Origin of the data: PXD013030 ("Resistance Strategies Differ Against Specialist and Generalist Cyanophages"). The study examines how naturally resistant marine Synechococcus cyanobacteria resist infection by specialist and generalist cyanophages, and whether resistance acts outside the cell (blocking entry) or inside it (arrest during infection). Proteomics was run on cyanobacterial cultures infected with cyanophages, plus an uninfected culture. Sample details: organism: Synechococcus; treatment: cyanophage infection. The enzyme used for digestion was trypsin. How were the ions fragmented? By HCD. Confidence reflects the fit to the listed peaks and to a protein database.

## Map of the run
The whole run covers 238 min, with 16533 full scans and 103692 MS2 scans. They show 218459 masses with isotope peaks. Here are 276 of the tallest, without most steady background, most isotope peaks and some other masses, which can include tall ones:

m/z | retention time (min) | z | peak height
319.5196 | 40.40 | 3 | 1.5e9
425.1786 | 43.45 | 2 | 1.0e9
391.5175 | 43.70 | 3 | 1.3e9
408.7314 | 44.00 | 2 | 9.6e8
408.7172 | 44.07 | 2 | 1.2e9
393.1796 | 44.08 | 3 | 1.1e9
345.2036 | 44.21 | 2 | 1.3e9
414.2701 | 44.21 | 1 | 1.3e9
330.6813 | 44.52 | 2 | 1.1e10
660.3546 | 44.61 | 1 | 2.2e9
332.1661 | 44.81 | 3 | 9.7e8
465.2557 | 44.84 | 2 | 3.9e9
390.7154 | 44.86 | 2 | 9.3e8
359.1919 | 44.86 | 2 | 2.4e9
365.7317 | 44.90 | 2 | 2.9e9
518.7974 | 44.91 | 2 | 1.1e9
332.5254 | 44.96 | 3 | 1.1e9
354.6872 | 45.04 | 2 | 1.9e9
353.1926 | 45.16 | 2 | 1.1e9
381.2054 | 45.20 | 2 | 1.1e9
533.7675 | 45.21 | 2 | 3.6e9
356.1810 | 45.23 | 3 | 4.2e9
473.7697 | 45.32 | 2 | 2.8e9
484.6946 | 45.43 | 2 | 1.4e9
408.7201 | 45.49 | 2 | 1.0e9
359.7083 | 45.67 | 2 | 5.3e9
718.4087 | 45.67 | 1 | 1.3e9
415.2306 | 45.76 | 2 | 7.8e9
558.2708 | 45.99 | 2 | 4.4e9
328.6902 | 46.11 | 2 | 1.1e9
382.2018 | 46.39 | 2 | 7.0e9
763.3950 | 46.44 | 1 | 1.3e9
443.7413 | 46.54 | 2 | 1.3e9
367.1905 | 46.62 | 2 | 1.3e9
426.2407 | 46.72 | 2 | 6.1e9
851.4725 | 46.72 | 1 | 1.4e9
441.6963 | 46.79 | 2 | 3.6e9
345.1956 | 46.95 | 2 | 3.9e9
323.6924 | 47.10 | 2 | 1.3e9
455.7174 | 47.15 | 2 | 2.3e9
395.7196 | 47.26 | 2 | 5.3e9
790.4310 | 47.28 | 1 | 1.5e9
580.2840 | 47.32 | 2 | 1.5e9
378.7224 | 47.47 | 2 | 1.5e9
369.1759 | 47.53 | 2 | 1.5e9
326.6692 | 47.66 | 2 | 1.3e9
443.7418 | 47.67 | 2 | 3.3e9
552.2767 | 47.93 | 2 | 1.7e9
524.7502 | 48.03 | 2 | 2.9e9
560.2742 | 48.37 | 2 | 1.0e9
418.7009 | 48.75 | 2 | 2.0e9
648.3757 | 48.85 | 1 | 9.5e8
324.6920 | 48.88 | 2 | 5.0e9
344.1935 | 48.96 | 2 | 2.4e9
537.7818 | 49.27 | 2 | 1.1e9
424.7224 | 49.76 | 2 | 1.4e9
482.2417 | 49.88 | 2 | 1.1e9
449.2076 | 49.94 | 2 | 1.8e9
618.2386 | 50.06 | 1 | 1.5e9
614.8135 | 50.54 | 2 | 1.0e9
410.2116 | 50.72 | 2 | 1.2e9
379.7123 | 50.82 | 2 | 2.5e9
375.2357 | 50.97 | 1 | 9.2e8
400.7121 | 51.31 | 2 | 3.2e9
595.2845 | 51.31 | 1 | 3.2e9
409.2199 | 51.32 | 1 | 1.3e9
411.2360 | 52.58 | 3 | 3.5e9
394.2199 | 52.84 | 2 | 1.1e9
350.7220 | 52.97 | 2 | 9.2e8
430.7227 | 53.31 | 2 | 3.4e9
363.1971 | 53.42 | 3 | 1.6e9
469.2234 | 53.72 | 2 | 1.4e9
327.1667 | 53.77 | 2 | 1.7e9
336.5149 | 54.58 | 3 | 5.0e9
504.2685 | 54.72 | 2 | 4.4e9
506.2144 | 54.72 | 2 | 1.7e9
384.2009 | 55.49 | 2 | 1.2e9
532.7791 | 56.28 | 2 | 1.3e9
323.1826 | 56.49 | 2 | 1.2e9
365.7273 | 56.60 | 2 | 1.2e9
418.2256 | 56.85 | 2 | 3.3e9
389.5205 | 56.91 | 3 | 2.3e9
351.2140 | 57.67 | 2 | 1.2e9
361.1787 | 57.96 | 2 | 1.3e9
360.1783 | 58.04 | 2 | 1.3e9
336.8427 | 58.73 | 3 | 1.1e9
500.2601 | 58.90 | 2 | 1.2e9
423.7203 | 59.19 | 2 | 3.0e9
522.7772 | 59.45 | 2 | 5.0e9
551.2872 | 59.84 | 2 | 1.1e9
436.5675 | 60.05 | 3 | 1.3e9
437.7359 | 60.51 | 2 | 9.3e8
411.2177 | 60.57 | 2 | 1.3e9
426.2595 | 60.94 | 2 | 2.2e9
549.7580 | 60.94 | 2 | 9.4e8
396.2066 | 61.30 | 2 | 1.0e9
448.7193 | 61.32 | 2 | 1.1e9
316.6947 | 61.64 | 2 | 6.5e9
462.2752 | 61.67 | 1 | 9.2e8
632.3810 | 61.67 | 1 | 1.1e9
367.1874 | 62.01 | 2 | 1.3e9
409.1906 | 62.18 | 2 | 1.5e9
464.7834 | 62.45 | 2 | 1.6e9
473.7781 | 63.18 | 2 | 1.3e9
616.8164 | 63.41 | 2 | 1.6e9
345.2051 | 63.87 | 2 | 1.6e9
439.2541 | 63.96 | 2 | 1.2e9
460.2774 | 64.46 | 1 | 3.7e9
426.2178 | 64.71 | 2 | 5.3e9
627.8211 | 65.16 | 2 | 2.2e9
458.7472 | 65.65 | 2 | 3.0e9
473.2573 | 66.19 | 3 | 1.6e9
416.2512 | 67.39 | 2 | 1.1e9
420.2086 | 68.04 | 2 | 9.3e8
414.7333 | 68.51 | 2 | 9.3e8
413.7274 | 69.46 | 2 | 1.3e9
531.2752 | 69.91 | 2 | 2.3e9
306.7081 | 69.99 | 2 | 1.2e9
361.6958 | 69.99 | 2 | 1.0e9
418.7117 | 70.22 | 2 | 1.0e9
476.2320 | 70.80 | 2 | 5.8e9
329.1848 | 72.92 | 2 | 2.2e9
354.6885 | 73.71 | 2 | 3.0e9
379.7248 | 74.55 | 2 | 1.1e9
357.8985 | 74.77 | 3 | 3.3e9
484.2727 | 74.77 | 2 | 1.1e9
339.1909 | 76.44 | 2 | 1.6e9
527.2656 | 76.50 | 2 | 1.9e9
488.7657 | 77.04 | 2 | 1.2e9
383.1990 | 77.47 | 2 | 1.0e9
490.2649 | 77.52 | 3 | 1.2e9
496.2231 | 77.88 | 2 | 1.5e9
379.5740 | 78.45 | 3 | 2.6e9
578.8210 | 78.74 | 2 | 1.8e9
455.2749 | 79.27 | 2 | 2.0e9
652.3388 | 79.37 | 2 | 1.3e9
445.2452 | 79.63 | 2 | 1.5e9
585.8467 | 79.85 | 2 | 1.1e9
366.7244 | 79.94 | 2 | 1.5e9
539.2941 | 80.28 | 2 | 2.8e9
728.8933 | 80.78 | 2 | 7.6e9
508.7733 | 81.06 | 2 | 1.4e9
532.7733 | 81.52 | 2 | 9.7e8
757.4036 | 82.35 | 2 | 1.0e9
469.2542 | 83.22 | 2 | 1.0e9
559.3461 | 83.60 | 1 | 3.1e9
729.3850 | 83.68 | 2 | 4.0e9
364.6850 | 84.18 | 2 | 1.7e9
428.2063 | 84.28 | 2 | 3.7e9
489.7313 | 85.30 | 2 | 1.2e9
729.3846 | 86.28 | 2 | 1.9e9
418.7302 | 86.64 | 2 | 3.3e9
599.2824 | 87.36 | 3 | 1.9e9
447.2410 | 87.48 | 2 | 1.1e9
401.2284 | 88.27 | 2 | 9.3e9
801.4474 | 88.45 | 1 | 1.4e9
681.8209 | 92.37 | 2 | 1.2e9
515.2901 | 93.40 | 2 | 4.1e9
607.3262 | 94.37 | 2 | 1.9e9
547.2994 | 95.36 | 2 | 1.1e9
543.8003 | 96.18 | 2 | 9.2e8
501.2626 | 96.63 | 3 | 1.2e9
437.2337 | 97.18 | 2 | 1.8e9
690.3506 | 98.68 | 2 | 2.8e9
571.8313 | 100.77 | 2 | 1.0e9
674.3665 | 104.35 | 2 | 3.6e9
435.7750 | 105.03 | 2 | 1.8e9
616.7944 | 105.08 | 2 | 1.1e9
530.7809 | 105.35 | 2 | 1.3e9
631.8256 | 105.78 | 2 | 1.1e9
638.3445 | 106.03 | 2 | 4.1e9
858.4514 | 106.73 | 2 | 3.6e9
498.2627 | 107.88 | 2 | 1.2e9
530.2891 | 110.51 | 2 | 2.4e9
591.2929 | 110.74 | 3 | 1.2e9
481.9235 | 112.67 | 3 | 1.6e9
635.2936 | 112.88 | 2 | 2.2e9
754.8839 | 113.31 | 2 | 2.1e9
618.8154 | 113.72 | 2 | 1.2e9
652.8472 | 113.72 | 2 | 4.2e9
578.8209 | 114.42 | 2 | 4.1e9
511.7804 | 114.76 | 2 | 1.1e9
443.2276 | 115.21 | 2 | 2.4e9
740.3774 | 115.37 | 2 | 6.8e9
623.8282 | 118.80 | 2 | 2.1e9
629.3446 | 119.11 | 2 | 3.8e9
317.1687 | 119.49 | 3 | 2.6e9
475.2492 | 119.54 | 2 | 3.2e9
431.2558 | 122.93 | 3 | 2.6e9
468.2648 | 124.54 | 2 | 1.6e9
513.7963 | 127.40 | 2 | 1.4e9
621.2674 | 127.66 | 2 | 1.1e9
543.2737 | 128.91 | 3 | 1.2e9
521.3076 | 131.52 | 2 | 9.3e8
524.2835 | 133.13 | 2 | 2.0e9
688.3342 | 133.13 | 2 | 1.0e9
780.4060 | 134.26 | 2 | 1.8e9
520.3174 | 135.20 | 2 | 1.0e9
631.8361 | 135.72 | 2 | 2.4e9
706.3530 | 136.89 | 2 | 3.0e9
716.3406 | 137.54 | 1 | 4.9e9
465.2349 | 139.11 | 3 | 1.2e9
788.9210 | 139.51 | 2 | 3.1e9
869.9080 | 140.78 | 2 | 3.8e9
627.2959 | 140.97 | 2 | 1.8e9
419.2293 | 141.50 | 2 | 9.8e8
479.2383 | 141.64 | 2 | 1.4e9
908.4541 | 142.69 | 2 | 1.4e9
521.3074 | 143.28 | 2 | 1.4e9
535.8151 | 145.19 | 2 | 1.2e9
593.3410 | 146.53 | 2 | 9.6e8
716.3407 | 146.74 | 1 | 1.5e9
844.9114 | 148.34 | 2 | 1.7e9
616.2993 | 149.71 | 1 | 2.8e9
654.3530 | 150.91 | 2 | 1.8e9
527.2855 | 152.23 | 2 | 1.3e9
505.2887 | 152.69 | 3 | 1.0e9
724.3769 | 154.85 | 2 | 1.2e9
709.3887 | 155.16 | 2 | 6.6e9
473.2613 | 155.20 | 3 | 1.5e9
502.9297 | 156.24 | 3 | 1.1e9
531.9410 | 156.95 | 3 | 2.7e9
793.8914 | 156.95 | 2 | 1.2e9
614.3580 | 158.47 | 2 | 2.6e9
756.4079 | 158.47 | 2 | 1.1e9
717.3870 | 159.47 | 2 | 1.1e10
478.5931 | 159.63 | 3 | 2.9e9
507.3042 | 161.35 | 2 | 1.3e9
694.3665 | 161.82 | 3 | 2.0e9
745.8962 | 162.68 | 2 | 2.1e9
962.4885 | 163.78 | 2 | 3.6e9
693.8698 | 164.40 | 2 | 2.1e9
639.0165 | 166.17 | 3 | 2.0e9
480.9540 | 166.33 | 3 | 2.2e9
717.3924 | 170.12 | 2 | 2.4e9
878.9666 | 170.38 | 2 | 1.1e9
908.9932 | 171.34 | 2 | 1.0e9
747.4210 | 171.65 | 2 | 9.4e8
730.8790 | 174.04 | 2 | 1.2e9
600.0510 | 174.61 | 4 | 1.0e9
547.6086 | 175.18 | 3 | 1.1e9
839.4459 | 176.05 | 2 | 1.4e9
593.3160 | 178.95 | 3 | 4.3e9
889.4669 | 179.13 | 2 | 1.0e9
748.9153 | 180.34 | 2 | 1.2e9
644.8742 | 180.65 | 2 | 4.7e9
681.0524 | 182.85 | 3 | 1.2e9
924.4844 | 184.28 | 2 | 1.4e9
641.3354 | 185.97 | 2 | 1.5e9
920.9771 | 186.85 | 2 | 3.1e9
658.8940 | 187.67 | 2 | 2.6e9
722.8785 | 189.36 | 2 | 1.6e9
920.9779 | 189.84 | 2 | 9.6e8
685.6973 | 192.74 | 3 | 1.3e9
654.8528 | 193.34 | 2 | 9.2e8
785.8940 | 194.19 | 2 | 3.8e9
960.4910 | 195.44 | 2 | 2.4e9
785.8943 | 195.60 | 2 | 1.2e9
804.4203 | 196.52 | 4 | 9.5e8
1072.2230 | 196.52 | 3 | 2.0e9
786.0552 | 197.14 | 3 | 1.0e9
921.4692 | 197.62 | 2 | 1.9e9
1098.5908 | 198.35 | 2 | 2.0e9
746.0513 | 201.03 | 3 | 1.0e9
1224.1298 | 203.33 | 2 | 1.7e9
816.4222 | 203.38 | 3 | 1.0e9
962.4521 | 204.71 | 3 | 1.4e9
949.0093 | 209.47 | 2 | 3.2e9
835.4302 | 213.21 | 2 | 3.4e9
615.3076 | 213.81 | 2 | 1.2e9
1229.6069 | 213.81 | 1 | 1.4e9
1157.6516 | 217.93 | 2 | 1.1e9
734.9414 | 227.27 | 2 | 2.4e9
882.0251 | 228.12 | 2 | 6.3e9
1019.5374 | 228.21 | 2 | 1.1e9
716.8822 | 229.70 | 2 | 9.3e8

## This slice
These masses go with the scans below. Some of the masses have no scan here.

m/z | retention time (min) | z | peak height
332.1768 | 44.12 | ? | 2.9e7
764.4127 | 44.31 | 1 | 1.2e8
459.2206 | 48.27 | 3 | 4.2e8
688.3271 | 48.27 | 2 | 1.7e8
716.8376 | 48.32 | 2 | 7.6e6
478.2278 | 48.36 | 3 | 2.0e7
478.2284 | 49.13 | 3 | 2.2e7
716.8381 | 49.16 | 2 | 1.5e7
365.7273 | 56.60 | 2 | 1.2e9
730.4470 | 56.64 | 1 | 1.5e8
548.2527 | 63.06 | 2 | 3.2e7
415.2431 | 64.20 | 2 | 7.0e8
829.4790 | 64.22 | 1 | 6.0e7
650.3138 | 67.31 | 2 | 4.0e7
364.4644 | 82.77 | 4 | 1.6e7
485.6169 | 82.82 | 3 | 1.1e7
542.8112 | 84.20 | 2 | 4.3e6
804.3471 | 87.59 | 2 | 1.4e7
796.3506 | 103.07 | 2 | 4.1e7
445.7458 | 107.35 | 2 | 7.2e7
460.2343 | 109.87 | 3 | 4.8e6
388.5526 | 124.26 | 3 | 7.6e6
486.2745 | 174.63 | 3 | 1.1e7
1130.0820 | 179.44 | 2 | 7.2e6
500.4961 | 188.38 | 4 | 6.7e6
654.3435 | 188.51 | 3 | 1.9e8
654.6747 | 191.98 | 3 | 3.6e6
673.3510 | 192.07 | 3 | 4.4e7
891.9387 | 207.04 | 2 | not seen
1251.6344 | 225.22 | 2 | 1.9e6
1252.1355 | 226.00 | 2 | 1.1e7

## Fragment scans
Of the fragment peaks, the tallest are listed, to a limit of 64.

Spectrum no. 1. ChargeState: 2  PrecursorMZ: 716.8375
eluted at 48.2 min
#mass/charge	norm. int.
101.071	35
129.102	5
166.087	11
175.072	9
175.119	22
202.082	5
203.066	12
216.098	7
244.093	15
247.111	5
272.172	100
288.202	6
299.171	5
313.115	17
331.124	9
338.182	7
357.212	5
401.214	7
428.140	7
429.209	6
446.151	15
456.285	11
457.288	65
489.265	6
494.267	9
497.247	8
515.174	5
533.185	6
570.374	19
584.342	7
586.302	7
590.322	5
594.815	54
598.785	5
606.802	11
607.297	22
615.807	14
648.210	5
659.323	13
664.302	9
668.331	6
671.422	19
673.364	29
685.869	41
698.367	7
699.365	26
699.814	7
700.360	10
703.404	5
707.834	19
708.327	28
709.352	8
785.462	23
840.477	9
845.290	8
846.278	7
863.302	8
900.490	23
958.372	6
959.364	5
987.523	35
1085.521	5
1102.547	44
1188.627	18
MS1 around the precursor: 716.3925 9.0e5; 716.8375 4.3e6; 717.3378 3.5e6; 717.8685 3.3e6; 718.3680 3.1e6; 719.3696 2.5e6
Sequences that fit:
#1 DSQDSDNTIK(+57.02)PR: 0.90
Ion assignments: 101.071 = Imm-Q; 175.072 = a2; 175.119 = y1; 203.066 = b2; 216.098 = internal SQ; 244.093 = internal QD; 272.172 = y2; 313.115 = b3-H2O; 331.124 = b3; 428.140 = b4-H2O; 446.151 = b4; 457.288 = y3; 494.267 = y8++; 515.174 = b5-H2O; 533.185 = b5; 570.374 = y4; 606.802 = y10-H2O++; 607.297 = y10-NH3++; 615.807 = y10++; 648.210 = b6; 659.323 = y11++; 671.422 = y5; 707.834 = parent-H2O++; 708.327 = parent-NH3++; 785.462 = y6; 845.290 = b8-H2O; 846.278 = b8-NH3; 863.302 = b8; 900.490 = y7; 958.372 = b9-H2O; 959.364 = b9-NH3; 987.523 = y8; 1085.521 = y9-NH3; 1102.547 = y9

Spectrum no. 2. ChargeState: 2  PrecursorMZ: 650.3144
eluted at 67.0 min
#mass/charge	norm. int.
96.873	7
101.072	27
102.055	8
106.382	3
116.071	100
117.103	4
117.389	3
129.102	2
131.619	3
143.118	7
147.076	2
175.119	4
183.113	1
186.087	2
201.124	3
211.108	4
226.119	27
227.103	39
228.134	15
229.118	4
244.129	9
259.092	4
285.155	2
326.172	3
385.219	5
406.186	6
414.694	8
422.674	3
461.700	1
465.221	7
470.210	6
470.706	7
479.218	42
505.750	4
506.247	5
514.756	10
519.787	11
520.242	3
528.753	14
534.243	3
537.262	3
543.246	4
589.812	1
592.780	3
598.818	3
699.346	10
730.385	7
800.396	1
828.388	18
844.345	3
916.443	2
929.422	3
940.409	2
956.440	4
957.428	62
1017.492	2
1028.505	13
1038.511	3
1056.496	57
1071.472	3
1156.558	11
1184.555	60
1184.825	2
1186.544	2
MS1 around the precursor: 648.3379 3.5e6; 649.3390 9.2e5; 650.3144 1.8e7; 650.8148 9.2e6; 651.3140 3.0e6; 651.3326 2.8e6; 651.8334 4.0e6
Sequences that fit:
#1 LDREGQEEVQP: 0.99
Ion assignments: 101.072 = Imm-Q; 102.055 = Imm-E; 116.071 = y1; 186.087 = internal GQ; 201.124 = a2; 211.108 = b2-H2O; 226.119 = y2-H2O; 227.103 = y2-NH3; 228.134 = internal VQ; 229.118 = b2; 244.129 = y2; 259.092 = internal EE; 326.172 = y3-NH3; 385.219 = b3; 406.186 = b7-NH3++; 414.694 = b7++; 470.210 = b8-H2O++; 470.706 = b8-NH3++; 479.218 = b8++; 520.242 = b9-NH3++; 528.753 = b9++; 592.780 = b10++; 699.346 = b6; 800.396 = a7; 828.388 = b7; 940.409 = b8-NH3; 957.428 = b8; 1028.505 = a9; 1056.496 = b9; 1156.558 = a10; 1184.555 = b10; 1186.544 = y10

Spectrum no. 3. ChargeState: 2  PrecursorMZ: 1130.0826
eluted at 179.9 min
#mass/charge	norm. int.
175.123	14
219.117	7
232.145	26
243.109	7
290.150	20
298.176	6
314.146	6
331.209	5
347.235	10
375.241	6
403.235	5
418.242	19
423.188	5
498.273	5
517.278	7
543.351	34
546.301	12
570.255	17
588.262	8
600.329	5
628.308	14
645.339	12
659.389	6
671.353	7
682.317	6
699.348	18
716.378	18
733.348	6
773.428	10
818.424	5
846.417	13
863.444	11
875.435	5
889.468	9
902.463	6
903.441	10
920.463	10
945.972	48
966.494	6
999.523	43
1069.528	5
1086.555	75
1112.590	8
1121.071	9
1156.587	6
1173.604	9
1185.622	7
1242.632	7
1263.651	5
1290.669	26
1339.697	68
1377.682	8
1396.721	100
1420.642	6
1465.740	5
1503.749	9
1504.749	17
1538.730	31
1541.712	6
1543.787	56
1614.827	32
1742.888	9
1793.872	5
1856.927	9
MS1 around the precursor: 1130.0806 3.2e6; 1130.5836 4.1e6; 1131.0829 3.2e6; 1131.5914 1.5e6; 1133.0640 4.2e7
Sequences that fit:
#1 FAALNQAFGPGVSPENLQSVGR: 0.99
Ion assignments: 243.109 = internal NQ; 290.150 = b3; 314.146 = internal NQA; 331.209 = y3; 375.241 = a4; 403.235 = b4; 418.242 = y4; 517.278 = b5; 546.301 = y5; 628.308 = b6-NH3; 645.339 = b6; 659.389 = y6; 699.348 = b7-NH3; 716.378 = b7; 773.428 = y7; 846.417 = b8-NH3; 863.444 = b8; 902.463 = y8; 903.441 = b9-NH3; 920.463 = b9; 999.523 = y9; 1069.528 = y10-NH3; 1086.555 = y10; 1121.071 = parent-H2O++; 1156.587 = b12-NH3; 1173.604 = b12; 1185.622 = y11; 1339.697 = y13; 1396.721 = y14; 1543.787 = y15; 1614.827 = y16; 1742.888 = y17; 1856.927 = y18

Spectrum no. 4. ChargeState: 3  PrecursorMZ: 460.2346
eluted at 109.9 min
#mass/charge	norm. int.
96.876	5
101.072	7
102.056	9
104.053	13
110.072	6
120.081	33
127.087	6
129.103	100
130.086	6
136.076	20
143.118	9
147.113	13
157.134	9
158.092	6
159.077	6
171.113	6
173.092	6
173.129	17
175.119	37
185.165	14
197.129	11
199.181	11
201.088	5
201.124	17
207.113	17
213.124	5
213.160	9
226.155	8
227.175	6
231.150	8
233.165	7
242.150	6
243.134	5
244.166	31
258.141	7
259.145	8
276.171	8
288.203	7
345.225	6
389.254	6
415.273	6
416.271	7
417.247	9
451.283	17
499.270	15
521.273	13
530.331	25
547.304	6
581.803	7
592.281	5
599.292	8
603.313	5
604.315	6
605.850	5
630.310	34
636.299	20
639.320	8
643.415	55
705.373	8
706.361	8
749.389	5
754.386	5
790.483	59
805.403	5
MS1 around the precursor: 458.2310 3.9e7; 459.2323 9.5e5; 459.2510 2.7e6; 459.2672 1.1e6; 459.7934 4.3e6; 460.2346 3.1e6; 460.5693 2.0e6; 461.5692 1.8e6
Sequences that fit:
#1 KPC(+57.02)LMIDGGYPK: 0.99
Ion assignments: 104.053 = Imm-M; 129.103 = y1-H2O; 130.086 = y1-NH3; 136.076 = Imm-Y; 147.113 = y1; 226.155 = b2; 244.166 = y2; 499.270 = b4; 521.273 = y5; 630.310 = b5; 636.299 = y6; 749.389 = y7

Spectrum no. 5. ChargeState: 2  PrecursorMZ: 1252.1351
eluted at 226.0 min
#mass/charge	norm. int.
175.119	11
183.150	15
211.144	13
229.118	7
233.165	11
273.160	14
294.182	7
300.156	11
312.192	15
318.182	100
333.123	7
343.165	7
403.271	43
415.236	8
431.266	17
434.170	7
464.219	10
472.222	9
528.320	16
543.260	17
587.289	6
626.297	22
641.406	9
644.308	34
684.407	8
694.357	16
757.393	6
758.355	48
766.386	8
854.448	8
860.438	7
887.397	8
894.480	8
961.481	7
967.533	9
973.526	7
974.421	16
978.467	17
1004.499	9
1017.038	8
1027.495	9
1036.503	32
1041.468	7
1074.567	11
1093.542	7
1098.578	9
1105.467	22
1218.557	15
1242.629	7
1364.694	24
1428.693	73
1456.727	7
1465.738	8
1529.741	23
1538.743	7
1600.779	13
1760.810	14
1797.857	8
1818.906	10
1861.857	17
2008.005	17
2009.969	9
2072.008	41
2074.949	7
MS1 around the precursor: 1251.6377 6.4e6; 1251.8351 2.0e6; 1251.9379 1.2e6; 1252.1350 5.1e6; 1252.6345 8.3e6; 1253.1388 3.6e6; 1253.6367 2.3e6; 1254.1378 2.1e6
Sequences that fit:
#1 IGFIPITC(+57.02)ATPIIMSEPM(+15.99)GFYK via the M+1 peak: 0.95
Ion assignments: 183.150 = internal IP-CO; 211.144 = internal IP; 294.182 = internal PIT-H2O; 312.192 = internal PIT; 318.182 = b3; 333.123 = internal TC(+57.02)A; 403.271 = a4; 415.236 = internal GFIP; 431.266 = b4; 434.170 = internal TC(+57.02)AT; 472.222 = internal PITC(+57.02); 528.320 = b5; 543.260 = internal PITC(+57.02)A; 641.406 = b6; 644.308 = internal PITC(+57.02)AT; 694.357 = y6-CH4SO; 758.355 = y6; 887.397 = y7; 973.526 = b9; 1004.499 = y18-CH4SO++; 1027.495 = y18-H2O++; 1036.503 = y18++; 1041.468 = y9-CH4SO; 1074.567 = b10; 1105.467 = y9; 1218.557 = y10; 1242.629 = parent-H2O++; 1364.694 = y12-CH4SO; 1428.693 = y12; 1465.738 = y13-CH4SO; 1529.741 = y13; 1600.779 = y14; 1760.810 = y15; 1797.857 = y16-CH4SO; 1861.857 = y16; 2008.005 = y18-CH4SO; 2072.008 = y18

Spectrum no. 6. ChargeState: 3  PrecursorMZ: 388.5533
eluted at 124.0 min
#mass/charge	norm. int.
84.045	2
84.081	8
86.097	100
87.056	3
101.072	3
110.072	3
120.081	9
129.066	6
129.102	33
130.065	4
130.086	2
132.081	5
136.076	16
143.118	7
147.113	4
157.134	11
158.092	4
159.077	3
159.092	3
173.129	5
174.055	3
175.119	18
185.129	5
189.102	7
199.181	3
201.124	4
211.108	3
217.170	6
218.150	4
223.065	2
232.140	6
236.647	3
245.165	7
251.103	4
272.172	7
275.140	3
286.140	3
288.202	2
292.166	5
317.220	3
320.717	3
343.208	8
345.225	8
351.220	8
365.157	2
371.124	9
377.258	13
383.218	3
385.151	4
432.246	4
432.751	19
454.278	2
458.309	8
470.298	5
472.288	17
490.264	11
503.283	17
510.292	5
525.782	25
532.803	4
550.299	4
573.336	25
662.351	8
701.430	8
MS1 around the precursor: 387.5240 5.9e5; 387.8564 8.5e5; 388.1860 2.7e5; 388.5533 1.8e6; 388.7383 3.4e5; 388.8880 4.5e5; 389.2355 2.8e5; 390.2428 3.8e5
Sequences that fit:
#1 IADYKDILGR: 0.99
Ion assignments: 84.081 = Imm-K-NH3; 86.097 = Imm-L/I; 136.076 = Imm-Y; 157.134 = a2; 158.092 = y1-NH3; 175.119 = y1; 185.129 = b2; 232.140 = y2; 292.166 = internal YK; 345.225 = y3; 351.220 = y6++; 432.751 = y7++; 458.309 = y4; 470.298 = internal KDIL; 490.264 = y8++; 525.782 = y9++; 573.336 = y5; 701.430 = y6

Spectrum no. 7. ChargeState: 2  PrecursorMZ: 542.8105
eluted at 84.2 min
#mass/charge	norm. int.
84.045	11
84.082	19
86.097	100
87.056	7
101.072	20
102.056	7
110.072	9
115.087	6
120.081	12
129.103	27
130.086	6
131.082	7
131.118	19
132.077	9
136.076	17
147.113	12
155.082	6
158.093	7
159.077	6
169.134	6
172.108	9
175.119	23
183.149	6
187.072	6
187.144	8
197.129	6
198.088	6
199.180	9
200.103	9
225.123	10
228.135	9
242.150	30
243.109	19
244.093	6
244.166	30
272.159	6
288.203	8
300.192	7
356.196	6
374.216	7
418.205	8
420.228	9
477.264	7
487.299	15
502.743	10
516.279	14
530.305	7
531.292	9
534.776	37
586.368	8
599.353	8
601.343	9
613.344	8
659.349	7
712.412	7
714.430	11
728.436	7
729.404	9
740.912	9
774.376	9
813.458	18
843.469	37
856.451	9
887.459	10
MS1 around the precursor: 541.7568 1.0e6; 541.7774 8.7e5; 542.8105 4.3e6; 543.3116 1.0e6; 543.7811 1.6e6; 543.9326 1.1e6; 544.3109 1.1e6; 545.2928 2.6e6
Sequences that fit: none found
Part of the spectrum fits: QALDQLQDR (2+), giving 175.119 = y1; 200.103 = b2; 418.205 = y3; 531.292 = y4; 659.349 = y5; 774.376 = y6; 887.459 = y7

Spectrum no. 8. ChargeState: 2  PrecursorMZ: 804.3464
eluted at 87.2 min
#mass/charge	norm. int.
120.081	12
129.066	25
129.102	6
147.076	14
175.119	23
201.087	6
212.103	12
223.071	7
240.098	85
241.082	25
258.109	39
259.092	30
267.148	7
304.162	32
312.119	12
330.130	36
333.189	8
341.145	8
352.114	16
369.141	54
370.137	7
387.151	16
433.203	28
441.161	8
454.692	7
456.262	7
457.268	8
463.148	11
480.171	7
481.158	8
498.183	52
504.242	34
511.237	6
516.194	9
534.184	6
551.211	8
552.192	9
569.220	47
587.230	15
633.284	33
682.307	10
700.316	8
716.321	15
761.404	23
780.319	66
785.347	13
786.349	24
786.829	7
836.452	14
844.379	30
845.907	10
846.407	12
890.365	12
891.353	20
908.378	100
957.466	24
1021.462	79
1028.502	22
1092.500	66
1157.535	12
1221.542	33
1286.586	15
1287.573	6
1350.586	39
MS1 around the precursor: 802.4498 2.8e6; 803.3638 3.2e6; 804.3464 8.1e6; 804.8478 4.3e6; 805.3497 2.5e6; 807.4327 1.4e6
Sequences that fit:
#1 EQEEALQM(+15.99)EAEER: 0.99
Ion assignments: 175.119 = y1; 201.087 = internal EA; 240.098 = b2-H2O; 241.082 = b2-NH3; 258.109 = b2; 259.092 = internal EE; 304.162 = y2; 312.119 = internal EEA-H2O; 330.130 = internal EEA; 369.141 = b3-H2O; 387.151 = b3; 433.203 = y3; 454.692 = y7++; 498.183 = b4-H2O; 504.242 = y4; 511.237 = y8++; 516.194 = b4; 569.220 = b5-H2O; 587.230 = b5; 633.284 = y5; 682.307 = b6-H2O; 700.316 = b6; 716.321 = y6-CH4SO; 780.319 = y6; 844.379 = y7-CH4SO; 890.365 = y7-H2O; 891.353 = y7-NH3; 908.378 = y7; 957.466 = y8-CH4SO; 1021.462 = y8; 1028.502 = y9-CH4SO; 1092.500 = y9; 1221.542 = y10; 1286.586 = y11-CH4SO; 1350.586 = y11

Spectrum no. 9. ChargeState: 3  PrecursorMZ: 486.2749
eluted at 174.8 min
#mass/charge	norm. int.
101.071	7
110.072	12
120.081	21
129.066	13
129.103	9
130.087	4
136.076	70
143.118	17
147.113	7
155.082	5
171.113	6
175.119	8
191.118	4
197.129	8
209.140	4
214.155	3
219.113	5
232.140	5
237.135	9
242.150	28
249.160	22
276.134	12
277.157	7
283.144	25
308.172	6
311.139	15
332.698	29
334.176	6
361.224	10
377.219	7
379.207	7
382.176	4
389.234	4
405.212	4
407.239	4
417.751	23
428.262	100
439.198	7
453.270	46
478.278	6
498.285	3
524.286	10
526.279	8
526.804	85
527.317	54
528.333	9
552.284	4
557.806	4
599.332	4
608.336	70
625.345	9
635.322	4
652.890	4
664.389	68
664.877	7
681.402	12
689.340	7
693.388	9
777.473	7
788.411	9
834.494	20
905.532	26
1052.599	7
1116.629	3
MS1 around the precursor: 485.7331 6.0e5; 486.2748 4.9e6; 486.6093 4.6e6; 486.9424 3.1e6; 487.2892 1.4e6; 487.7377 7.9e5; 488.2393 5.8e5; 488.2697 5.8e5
Sequences that fit:
#1 AGLYFAGIHVPVGR: 0.99
Ion assignments: 101.071 = a2; 110.072 = Imm-H; 120.081 = Imm-F; 129.066 = b2; 136.076 = Imm-Y; 143.118 = internal GL-CO; 171.113 = internal GL; 175.119 = y1; 191.118 = internal FA-CO; 197.129 = internal VP; 209.140 = internal HV-CO; 214.155 = a3; 219.113 = internal FA; 232.140 = y2; 237.135 = internal HV; 242.150 = b3; 249.160 = internal LY-CO; 276.134 = internal FAG; 277.157 = internal LY; 283.144 = internal YF-CO; 308.172 = internal GIH; 311.139 = internal YF; 332.698 = y6++; 334.176 = internal GLY; 377.219 = a4; 379.207 = internal AGIH; 382.176 = internal YFA; 405.212 = b4; 407.239 = internal GIHV; 417.751 = y8++; 428.262 = y4; 439.198 = internal YFAG; 453.270 = y9++; 524.286 = a5; 526.804 = y10++; 552.284 = b5; 608.336 = y11++; 664.389 = y6; 664.877 = y12++; 693.388 = y13++; 777.473 = y7; 834.494 = y8; 905.532 = y9; 1052.599 = y10

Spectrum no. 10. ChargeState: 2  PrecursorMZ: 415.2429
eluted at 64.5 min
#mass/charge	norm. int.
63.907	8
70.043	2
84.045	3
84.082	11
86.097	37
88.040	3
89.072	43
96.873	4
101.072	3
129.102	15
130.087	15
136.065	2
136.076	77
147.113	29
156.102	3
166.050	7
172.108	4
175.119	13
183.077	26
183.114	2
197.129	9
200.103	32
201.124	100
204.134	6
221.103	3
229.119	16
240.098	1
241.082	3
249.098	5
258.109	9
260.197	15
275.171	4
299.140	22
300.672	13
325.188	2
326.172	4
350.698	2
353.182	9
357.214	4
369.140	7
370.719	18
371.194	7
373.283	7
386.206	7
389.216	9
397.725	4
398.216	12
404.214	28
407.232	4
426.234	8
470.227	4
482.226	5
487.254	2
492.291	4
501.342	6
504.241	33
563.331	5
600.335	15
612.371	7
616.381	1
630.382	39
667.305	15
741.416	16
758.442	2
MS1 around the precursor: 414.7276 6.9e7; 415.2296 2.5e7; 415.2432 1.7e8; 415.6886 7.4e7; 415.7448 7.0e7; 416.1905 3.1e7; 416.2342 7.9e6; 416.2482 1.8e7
Sequences that fit:
#1 AQEQLLK: 0.99
Ion assignments: 84.045 = Imm-E-H2O; 84.082 = Imm-K-NH3; 86.097 = Imm-L/I; 101.072 = Imm-Q; 129.102 = y1-H2O; 130.087 = y1-NH3; 147.113 = y1; 172.108 = a2; 183.077 = b2-NH3; 200.103 = b2; 260.197 = y2; 353.182 = internal EQL-H2O; 370.719 = y6-H2O++; 371.194 = internal EQL; 373.283 = y3; 501.342 = y4; 612.371 = y5-H2O; 630.382 = y5; 741.416 = y6-NH3; 758.442 = y6

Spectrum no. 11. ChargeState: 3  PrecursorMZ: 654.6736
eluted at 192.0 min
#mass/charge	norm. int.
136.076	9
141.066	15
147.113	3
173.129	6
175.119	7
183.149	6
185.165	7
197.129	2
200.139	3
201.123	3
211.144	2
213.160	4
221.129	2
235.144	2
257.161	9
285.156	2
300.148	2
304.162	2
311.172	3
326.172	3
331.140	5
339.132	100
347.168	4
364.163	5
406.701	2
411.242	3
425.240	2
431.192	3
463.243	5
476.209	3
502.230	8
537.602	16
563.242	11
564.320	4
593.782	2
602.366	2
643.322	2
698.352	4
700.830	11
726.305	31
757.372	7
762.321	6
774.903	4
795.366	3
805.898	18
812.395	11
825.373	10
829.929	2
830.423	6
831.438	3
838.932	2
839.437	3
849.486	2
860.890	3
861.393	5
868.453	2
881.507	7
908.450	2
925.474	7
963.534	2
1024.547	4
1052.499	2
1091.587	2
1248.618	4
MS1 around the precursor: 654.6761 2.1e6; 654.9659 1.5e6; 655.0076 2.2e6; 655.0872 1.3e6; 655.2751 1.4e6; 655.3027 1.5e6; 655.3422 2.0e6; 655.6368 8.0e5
Sequences that fit:
#1 LVPGFEAPVNLVYSEGN(+0.98)R: 0.98
Ion assignments: 136.076 = Imm-Y; 175.119 = y1; 185.165 = a2; 213.160 = b2; 311.172 = internal PVN; 347.168 = y3; 431.192 = internal PGFE; 476.209 = y4; 502.230 = internal PGFEA; 563.242 = y5; 726.305 = y6; 825.373 = y7; 1024.547 = b10; 1052.499 = y9; 1248.618 = y11

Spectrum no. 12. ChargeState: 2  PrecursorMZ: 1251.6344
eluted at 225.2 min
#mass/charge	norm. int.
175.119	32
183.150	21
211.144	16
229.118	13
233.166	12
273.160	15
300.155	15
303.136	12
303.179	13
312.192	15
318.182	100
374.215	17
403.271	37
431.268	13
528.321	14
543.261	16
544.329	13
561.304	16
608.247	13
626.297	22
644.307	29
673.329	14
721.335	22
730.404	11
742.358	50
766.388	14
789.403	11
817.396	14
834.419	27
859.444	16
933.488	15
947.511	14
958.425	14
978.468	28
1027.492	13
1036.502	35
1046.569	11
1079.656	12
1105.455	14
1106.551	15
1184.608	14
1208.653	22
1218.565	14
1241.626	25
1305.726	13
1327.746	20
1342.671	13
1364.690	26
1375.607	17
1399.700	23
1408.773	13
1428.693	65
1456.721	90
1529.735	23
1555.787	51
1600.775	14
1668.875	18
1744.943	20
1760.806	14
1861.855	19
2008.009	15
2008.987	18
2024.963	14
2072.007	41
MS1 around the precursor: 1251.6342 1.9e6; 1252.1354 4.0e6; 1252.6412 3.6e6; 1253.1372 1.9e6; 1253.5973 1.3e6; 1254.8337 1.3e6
Sequences that fit:
#1 IGFIPITC(+57.02)ATPIIM(+15.99)SEPMGFYK: 0.99
Ion assignments: 312.192 = internal PIT; 318.182 = b3; 403.271 = a4; 431.268 = b4; 528.321 = b5; 543.261 = internal PITC(+57.02)A; 644.307 = internal PITC(+57.02)AT; 742.358 = y6; 958.425 = y8; 1027.492 = y18-H2O++; 1036.502 = y18++; 1105.455 = y9; 1218.565 = y10; 1364.690 = y12-CH4SO; 1428.693 = y12; 1529.735 = y13; 1600.775 = y14; 1760.806 = y15; 1861.855 = y16; 2072.007 = y18

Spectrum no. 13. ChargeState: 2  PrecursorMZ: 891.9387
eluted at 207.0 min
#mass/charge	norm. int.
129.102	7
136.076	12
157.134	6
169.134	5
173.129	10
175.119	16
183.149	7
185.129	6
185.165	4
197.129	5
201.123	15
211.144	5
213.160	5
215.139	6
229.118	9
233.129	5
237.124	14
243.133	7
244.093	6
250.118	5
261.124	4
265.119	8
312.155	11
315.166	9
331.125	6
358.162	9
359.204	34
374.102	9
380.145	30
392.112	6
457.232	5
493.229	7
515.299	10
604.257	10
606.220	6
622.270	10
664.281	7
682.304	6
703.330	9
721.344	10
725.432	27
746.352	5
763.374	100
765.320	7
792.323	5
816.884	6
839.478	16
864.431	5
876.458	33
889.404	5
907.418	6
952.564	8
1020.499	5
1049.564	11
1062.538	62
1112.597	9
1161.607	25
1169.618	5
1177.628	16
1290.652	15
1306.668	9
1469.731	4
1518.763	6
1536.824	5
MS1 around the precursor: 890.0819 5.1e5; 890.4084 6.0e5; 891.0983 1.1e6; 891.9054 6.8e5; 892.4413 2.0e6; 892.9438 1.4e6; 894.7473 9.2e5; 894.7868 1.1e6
Sequences that fit:
#1 TYDLEVWLPGAEAYR: 0.99
Ion assignments: 136.076 = Imm-Y; 175.119 = y1; 183.149 = internal LP-CO; 201.123 = internal DL-CO; 211.144 = internal LP; 215.139 = internal LE-CO; 229.118 = internal DL; 237.124 = a2; 243.133 = internal LE; 265.119 = b2; 358.162 = internal DLE; 380.145 = b3; 457.232 = internal DLEV; 493.229 = b4; 604.257 = b5-H2O; 622.270 = b5; 703.330 = b6-H2O; 721.344 = b6; 746.352 = y7-NH3; 763.374 = y7; 876.458 = y8; 889.404 = b7-H2O; 907.418 = b7; 1020.499 = b8; 1062.538 = y9; 1161.607 = y10; 1290.652 = y11; 1518.763 = y13
Another precursor seems to contribute: EDM(+15.99)PYLPDGTPVDIC(+57.02)LNPLGVPSR (3+), giving 359.204 = y3; 392.112 = b3; 725.432 = y7; 839.478 = y8; 952.564 = y9; 1112.597 = y10; 1536.824 = y14

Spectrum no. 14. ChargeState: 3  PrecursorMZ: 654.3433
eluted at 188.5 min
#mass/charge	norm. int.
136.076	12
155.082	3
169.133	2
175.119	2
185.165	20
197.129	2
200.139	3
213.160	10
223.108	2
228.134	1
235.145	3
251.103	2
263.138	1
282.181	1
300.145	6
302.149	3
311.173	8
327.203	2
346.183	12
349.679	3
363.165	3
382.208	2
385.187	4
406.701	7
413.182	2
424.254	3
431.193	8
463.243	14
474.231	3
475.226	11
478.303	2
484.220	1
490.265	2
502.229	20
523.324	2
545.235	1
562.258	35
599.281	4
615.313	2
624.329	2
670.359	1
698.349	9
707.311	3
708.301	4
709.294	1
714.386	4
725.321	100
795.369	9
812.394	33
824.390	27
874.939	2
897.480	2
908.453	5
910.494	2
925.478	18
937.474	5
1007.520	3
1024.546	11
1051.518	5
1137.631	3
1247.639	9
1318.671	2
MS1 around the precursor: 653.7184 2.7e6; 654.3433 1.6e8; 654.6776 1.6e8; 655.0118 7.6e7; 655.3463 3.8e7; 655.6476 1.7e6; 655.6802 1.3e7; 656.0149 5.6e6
Against scan 11, this peptide measures about 0.99 Da lighter. The peaks in common include scan 11's b2, b10 and y1. Shifted by that mass: scan 11's y3 to 346.183, y4 to 475.226, y5 to 562.258, y6 to 725.321, y7 to 824.390.
Sequences that fit:
#1 LVPGFEAPVNLVYSEGNR: 0.99
Ion assignments: 136.076 = Imm-Y; 155.082 = internal PG; 169.133 = internal VP-CO; 175.119 = y1; 185.165 = a2; 197.129 = internal VP; 200.139 = internal NL-CO; 213.160 = b2; 223.108 = internal YS-CO; 228.134 = internal NL; 235.145 = internal VY-CO; 251.103 = internal YS; 263.138 = internal VY; 302.149 = internal PGF; 311.173 = internal PVN; 327.203 = internal VNL; 346.183 = y3; 363.165 = y6++; 382.208 = internal APVN; 424.254 = internal PVNL; 431.193 = internal PGFE; 475.226 = y4; 490.265 = internal NLVY; 502.229 = internal PGFEA; 523.324 = internal PVNLV; 545.235 = y5-NH3; 562.258 = y5; 599.281 = internal PGFEAP; 615.313 = y11-H2O++; 624.329 = y11++; 707.311 = y6-H2O; 708.301 = y6-NH3; 714.386 = b7; 725.321 = y6; 824.390 = y7; 874.939 = y16++; 937.474 = y8; 1007.520 = b10-NH3; 1024.546 = b10; 1051.518 = y9; 1137.631 = b11; 1247.639 = y11; 1318.671 = y12

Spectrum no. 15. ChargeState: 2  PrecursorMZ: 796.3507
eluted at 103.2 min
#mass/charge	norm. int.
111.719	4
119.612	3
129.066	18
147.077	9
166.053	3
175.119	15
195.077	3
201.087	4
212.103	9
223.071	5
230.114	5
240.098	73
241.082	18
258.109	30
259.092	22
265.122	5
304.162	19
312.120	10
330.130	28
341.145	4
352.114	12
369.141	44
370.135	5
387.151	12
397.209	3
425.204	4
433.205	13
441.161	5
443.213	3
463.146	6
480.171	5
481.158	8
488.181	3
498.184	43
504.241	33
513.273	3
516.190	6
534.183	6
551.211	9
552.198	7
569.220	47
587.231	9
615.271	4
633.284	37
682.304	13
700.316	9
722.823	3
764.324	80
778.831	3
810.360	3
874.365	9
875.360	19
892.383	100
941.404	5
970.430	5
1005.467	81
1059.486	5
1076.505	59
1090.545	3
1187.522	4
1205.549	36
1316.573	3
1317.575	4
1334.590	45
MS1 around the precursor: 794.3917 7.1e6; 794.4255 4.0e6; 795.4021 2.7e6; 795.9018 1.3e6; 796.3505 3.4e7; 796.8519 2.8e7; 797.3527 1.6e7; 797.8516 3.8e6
Relative to scan 8, this peptide measures about 15.99 Da lighter. Shared peaks include scan 8's b4, b5, b6, y1, y2, y3, y4 and y5. Shifted by that mass: that scan's y6 to 764.324, y7 to 892.383, y8 to 1005.467, y9 to 1076.505, y10 to 1205.549.
Sequences that fit:
#1 EQEEALQMEAEER: 0.99
Ion assignments: 175.119 = y1; 201.087 = internal EA; 230.114 = a2; 240.098 = b2-H2O; 241.082 = b2-NH3; 258.109 = b2; 259.092 = internal EE; 304.162 = y2; 312.120 = internal EEA-H2O; 330.130 = internal EEA; 369.141 = b3-H2O; 387.151 = b3; 433.205 = y3; 443.213 = internal EEAL; 498.184 = b4-H2O; 504.241 = y4; 516.190 = b4; 569.220 = b5-H2O; 587.231 = b5; 615.271 = y5-H2O; 633.284 = y5; 682.304 = b6-H2O; 700.316 = b6; 722.823 = y12-H2O++; 764.324 = y6; 810.360 = b7-H2O; 874.365 = y7-H2O; 875.360 = y7-NH3; 892.383 = y7; 941.404 = b8-H2O; 1005.467 = y8; 1059.486 = y9-NH3; 1076.505 = y9; 1205.549 = y10; 1316.573 = y11-H2O; 1317.575 = y11-NH3; 1334.590 = y11

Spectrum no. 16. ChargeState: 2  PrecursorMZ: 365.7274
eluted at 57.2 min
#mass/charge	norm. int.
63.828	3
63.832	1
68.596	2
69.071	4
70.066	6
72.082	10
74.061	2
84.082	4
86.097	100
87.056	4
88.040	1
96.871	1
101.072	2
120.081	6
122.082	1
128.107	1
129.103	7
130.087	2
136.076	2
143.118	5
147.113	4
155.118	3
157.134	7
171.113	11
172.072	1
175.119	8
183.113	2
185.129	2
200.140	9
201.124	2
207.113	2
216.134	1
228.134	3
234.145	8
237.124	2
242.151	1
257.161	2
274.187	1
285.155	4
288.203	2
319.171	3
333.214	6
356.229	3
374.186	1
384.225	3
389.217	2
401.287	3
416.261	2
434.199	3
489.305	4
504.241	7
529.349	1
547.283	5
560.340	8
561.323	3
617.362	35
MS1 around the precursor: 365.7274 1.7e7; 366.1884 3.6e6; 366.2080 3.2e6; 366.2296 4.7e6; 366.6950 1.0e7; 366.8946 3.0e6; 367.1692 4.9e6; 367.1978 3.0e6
Sequences that fit:
#1 IGAGVVSK: 0.99
Ion assignments: 72.082 = Imm-V; 84.082 = Imm-K-NH3; 86.097 = Imm-L/I; 129.103 = y1-H2O; 130.087 = y1-NH3; 143.118 = a2; 147.113 = y1; 171.113 = b2; 216.134 = y2-H2O; 228.134 = internal AGV; 234.145 = y2; 242.151 = b3; 285.155 = internal GAGV; 333.214 = y3; 489.305 = y5; 560.340 = y6; 617.362 = y7

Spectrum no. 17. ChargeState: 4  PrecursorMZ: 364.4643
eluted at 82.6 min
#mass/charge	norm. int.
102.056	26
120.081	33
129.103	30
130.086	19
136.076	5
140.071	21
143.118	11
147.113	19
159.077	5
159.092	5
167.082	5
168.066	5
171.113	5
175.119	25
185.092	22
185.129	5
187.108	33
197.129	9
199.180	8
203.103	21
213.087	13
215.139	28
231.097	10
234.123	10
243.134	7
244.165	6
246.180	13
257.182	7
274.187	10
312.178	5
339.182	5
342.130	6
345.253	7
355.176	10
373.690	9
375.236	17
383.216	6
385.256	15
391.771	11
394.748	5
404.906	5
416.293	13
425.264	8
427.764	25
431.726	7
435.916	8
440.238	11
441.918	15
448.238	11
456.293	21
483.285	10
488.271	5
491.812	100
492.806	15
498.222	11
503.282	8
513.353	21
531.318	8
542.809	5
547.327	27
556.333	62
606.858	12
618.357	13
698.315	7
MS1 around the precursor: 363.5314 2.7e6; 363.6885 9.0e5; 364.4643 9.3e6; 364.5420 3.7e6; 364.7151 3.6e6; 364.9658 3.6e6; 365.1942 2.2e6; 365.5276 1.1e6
Sequences that fit:
#1 LETEAERLPLRK: 0.99
Ion assignments: 102.056 = Imm-E; 129.103 = y1-H2O; 130.086 = y1-NH3; 147.113 = y1; 215.139 = a2; 243.134 = b2; 257.182 = y4++; 391.771 = y6++; 404.906 = y10+++; 456.293 = y7++; 491.812 = y8++; 513.353 = y4; 547.327 = y9-H2O++; 556.333 = y9++; 606.858 = y10++

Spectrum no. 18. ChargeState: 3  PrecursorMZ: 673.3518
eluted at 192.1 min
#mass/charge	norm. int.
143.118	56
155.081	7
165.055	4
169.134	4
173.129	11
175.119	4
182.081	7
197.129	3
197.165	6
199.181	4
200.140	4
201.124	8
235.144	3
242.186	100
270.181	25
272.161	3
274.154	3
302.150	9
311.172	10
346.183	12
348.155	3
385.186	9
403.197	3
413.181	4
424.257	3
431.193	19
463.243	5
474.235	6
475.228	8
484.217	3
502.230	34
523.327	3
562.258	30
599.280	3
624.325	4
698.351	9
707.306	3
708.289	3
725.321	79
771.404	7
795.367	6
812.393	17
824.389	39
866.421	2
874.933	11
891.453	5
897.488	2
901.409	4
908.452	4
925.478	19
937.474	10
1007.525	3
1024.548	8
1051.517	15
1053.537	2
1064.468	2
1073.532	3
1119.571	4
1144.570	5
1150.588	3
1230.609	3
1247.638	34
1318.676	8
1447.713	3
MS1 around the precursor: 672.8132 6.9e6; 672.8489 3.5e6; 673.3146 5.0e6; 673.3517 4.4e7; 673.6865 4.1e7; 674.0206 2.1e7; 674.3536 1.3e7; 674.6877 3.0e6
Against scan 14, the neutral mass is about 57.03 Da heavier. Recurring here: scan 14's y6, y7, y8, y9, y11, y11++, y12 and y16++. Moved by the same mass: that scan's b2 to 270.181, b7 to 771.404.
Sequences that fit:
#1 (+57.02)-LVPGFEAPVNLVYSEGNR: 0.65
#2 none of these: 0.35
Ion assignments: 143.118 = a1; 155.081 = internal PG; 169.134 = internal VP-CO; 175.119 = y1; 197.129 = internal VP; 242.186 = a2; 270.181 = b2; 302.150 = internal PGF; 311.172 = internal PVN; 346.183 = y3; 348.155 = internal FEA; 424.257 = b4; 431.193 = internal PGFE; 475.228 = y4; 502.230 = internal PGFEA; 523.327 = internal PVNLV; 562.258 = y5; 599.280 = internal PGFEAP; 624.325 = y11++; 707.306 = y6-H2O; 708.289 = y6-NH3; 725.321 = y6; 771.404 = b7; 824.389 = y7; 866.421 = y16-NH3++; 874.933 = y16++; 937.474 = y8; 1051.517 = y9; 1150.588 = y10; 1230.609 = y11-NH3; 1247.638 = y11; 1318.676 = y12; 1447.713 = y13

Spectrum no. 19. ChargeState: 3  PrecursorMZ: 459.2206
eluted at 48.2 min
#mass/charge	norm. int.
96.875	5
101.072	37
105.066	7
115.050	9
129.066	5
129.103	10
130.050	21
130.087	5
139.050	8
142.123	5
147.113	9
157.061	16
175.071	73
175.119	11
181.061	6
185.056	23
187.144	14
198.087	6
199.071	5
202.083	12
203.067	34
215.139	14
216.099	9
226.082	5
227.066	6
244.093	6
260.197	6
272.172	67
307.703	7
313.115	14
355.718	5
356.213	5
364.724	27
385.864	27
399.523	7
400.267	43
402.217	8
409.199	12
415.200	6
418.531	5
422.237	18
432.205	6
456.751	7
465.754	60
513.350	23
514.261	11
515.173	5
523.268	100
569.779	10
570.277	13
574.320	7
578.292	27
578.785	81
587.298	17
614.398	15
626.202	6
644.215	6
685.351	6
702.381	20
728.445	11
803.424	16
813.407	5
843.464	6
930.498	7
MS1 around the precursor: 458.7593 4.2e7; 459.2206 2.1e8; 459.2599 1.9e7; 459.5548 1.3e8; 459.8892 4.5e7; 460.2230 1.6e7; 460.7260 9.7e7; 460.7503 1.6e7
Against scan 1, the neutral mass is about 57.02 Da lighter. Shared peaks include scan 1's b2, y1 and y2. Moved by the same mass: that scan's y3 to 400.267, y4 to 513.350, y5 to 614.398, y6 to 728.445, y7 to 843.464.
Sequences that fit:
#1 DSQDSDNTIKPR: 0.99
Ion assignments: 101.072 = Imm-Q; 175.071 = a2; 175.119 = y1; 185.056 = b2-H2O; 187.144 = internal TI-CO; 198.087 = internal SQ-H2O; 203.067 = b2; 215.139 = internal TI; 216.099 = internal SQ; 244.093 = internal QD; 272.172 = y2; 307.703 = y5++; 313.115 = b3-H2O; 355.718 = y6-H2O++; 356.213 = y6-NH3++; 364.724 = y6++; 400.267 = y3; 422.237 = y7++; 456.751 = y8-H2O++; 465.754 = y8++; 513.350 = y4; 514.261 = y9-H2O++; 515.173 = b5-H2O; 523.268 = y9++; 578.292 = y10-H2O++; 578.785 = y10-NH3++; 587.298 = y10++; 614.398 = y5; 728.445 = y6; 843.464 = y7; 930.498 = y8

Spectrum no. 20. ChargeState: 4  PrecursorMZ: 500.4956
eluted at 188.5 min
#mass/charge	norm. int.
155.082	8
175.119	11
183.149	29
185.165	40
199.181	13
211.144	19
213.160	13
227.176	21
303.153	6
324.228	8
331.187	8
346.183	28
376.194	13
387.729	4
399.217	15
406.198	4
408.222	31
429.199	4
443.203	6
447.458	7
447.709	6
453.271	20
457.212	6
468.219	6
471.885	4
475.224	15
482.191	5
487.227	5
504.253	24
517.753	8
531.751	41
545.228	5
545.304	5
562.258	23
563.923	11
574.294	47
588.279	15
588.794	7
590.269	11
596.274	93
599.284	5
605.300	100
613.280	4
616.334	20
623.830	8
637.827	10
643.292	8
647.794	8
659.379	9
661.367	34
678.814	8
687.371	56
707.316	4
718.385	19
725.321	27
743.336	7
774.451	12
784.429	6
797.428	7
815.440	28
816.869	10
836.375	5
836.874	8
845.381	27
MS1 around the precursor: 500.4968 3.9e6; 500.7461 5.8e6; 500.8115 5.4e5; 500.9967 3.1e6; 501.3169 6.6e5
Sequences that fit: unassigned

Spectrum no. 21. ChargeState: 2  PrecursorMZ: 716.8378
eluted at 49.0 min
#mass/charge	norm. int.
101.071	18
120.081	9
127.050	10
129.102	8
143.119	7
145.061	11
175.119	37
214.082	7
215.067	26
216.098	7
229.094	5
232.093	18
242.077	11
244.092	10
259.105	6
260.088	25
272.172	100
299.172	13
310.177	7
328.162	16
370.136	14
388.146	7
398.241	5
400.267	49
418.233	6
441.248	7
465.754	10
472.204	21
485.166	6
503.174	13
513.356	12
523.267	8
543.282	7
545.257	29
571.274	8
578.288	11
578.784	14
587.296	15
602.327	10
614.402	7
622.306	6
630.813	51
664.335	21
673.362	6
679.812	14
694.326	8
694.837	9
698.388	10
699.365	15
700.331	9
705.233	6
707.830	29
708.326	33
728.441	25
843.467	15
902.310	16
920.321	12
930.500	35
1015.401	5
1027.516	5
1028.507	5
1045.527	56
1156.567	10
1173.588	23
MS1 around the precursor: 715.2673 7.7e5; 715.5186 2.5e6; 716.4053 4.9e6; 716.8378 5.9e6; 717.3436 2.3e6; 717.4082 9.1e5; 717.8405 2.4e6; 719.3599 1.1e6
Compared with scan 19, the neutral mass is about 57.02 Da heavier. The peaks in common include that scan's y4, y5, y6, y7, y8, y8++, y9++ and y10++. Shifted by that mass: scan 19's b2 to 260.088.
Sequences that fit:
#1 (+57.02)-DSQDSDNTIKPR: 0.85
#2 D(+57.02)SQDSDNTIKPR: 0.05
Localization is not certain.
Ion assignments, taking the likeliest candidate: 101.071 = Imm-Q; 145.061 = a1; 175.119 = y1; 216.098 = internal SQ; 232.093 = a2; 242.077 = b2-H2O; 244.092 = internal QD; 260.088 = b2; 272.172 = y2; 370.136 = b3-H2O; 388.146 = b3; 400.267 = y3; 465.754 = y8++; 485.166 = b4-H2O; 503.174 = b4; 513.356 = y4; 523.267 = y9++; 578.288 = y10-H2O++; 578.784 = y10-NH3++; 587.296 = y10++; 614.402 = y5; 622.306 = y11-NH3++; 630.813 = y11++; 705.233 = b6; 707.830 = parent-H2O++; 708.326 = parent-NH3++; 728.441 = y6; 843.467 = y7; 902.310 = b8-H2O; 920.321 = b8; 930.500 = y8; 1015.401 = b9-H2O; 1027.516 = y9-H2O; 1028.507 = y9-NH3; 1045.527 = y9; 1156.567 = y10-NH3; 1173.588 = y10

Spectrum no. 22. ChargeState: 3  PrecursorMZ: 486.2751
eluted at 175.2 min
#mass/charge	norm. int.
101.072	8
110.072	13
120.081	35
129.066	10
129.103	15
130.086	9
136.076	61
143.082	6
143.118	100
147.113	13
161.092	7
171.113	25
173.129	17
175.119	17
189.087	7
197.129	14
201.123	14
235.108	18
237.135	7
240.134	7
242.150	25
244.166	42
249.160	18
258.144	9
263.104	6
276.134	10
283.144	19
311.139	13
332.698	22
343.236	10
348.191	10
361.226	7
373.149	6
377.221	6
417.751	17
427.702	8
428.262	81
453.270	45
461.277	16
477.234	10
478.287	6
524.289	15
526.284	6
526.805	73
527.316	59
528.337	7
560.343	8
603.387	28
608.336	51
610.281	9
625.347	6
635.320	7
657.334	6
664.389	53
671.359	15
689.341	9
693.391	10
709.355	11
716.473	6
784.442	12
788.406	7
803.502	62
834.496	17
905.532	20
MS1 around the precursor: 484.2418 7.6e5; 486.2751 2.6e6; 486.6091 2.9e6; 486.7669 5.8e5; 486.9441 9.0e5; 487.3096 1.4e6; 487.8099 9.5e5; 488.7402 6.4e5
The same precursor as scan 9 and at about the same time. Shared peaks include that scan's y6++, y8, y8++, y9, y9++, y10++, y11++ and y13++.
Sequences that fit:
#1 AGLYFAGIHVPVGR: 0.99
Ion assignments: 101.072 = a2; 110.072 = Imm-H; 120.081 = Imm-F; 129.066 = b2; 136.076 = Imm-Y; 143.118 = internal GL-CO; 171.113 = internal GL; 175.119 = y1; 197.129 = internal VP; 237.135 = internal HV; 242.150 = b3; 276.134 = internal FAG; 283.144 = internal YF-CO; 311.139 = internal YF; 332.698 = y6++; 417.751 = y8++; 428.262 = y4; 453.270 = y9++; 526.805 = y10++; 608.336 = y11++; 664.389 = y6; 693.391 = y13++; 834.496 = y8; 905.532 = y9

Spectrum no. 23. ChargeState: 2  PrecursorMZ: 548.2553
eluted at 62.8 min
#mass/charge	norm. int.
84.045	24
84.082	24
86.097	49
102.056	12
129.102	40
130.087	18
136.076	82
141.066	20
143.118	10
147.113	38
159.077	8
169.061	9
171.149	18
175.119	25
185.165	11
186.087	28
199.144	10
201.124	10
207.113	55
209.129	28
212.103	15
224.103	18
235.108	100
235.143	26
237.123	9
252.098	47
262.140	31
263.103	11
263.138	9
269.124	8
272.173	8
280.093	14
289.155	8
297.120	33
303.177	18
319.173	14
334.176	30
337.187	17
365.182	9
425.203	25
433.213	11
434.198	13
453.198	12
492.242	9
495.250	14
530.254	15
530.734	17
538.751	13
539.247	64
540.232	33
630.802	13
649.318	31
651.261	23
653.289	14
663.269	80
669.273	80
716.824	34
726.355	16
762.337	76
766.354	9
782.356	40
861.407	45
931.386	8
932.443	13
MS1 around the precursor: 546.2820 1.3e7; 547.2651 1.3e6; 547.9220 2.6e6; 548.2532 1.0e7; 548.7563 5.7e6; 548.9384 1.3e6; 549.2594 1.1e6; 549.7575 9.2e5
Sequences that fit:
#1 YAVVNDDSGR: 0.99
Ion assignments: 136.076 = Imm-Y; 175.119 = y1; 207.113 = a2; 235.108 = b2; 319.173 = y3; 334.176 = b3; 434.198 = y4; 539.247 = parent-H2O++; 663.269 = y6; 762.337 = y7; 861.407 = y8; 932.443 = y9

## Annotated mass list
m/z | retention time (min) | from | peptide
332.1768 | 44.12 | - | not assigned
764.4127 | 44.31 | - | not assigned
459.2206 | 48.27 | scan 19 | DSQDSDNTIKPR
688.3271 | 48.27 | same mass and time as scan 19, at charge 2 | DSQDSDNTIKPR
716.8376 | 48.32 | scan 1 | DSQDSDNTIK(+57.02)PR
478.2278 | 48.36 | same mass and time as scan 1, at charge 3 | DSQDSDNTIK(+57.02)PR
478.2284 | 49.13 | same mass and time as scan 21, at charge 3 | (+57.02)-DSQDSDNTIKPR (site uncertain)
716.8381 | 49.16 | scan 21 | (+57.02)-DSQDSDNTIKPR (site uncertain)
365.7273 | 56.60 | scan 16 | IGAGVVSK
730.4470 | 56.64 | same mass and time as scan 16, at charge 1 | IGAGVVSK
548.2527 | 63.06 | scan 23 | YAVVNDDSGR
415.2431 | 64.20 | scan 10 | AQEQLLK
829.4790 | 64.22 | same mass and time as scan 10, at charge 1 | AQEQLLK
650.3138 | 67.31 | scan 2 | LDREGQEEVQP
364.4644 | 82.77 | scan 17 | LETEAERLPLRK
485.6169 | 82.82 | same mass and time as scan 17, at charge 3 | LETEAERLPLRK
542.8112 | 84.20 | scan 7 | not assigned
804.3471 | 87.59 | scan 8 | EQEEALQM(+15.99)EAEER
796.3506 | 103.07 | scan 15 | EQEEALQMEAEER
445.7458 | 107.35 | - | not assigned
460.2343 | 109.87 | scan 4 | KPC(+57.02)LMIDGGYPK
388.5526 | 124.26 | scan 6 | IADYKDILGR
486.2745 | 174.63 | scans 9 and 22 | AGLYFAGIHVPVGR
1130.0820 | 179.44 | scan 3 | FAALNQAFGPGVSPENLQSVGR
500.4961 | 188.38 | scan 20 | not assigned
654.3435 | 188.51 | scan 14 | LVPGFEAPVNLVYSEGNR
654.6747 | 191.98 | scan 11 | LVPGFEAPVNLVYSEGN(+0.98)R
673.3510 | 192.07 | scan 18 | (+57.02)-LVPGFEAPVNLVYSEGNR (uncertain)
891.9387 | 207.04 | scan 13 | TYDLEVWLPGAEAYR
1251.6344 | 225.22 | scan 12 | IGFIPITC(+57.02)ATPIIM(+15.99)SEPMGFYK
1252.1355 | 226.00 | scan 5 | IGFIPITC(+57.02)ATPIIMSEPM(+15.99)GFYK via the M+1 peak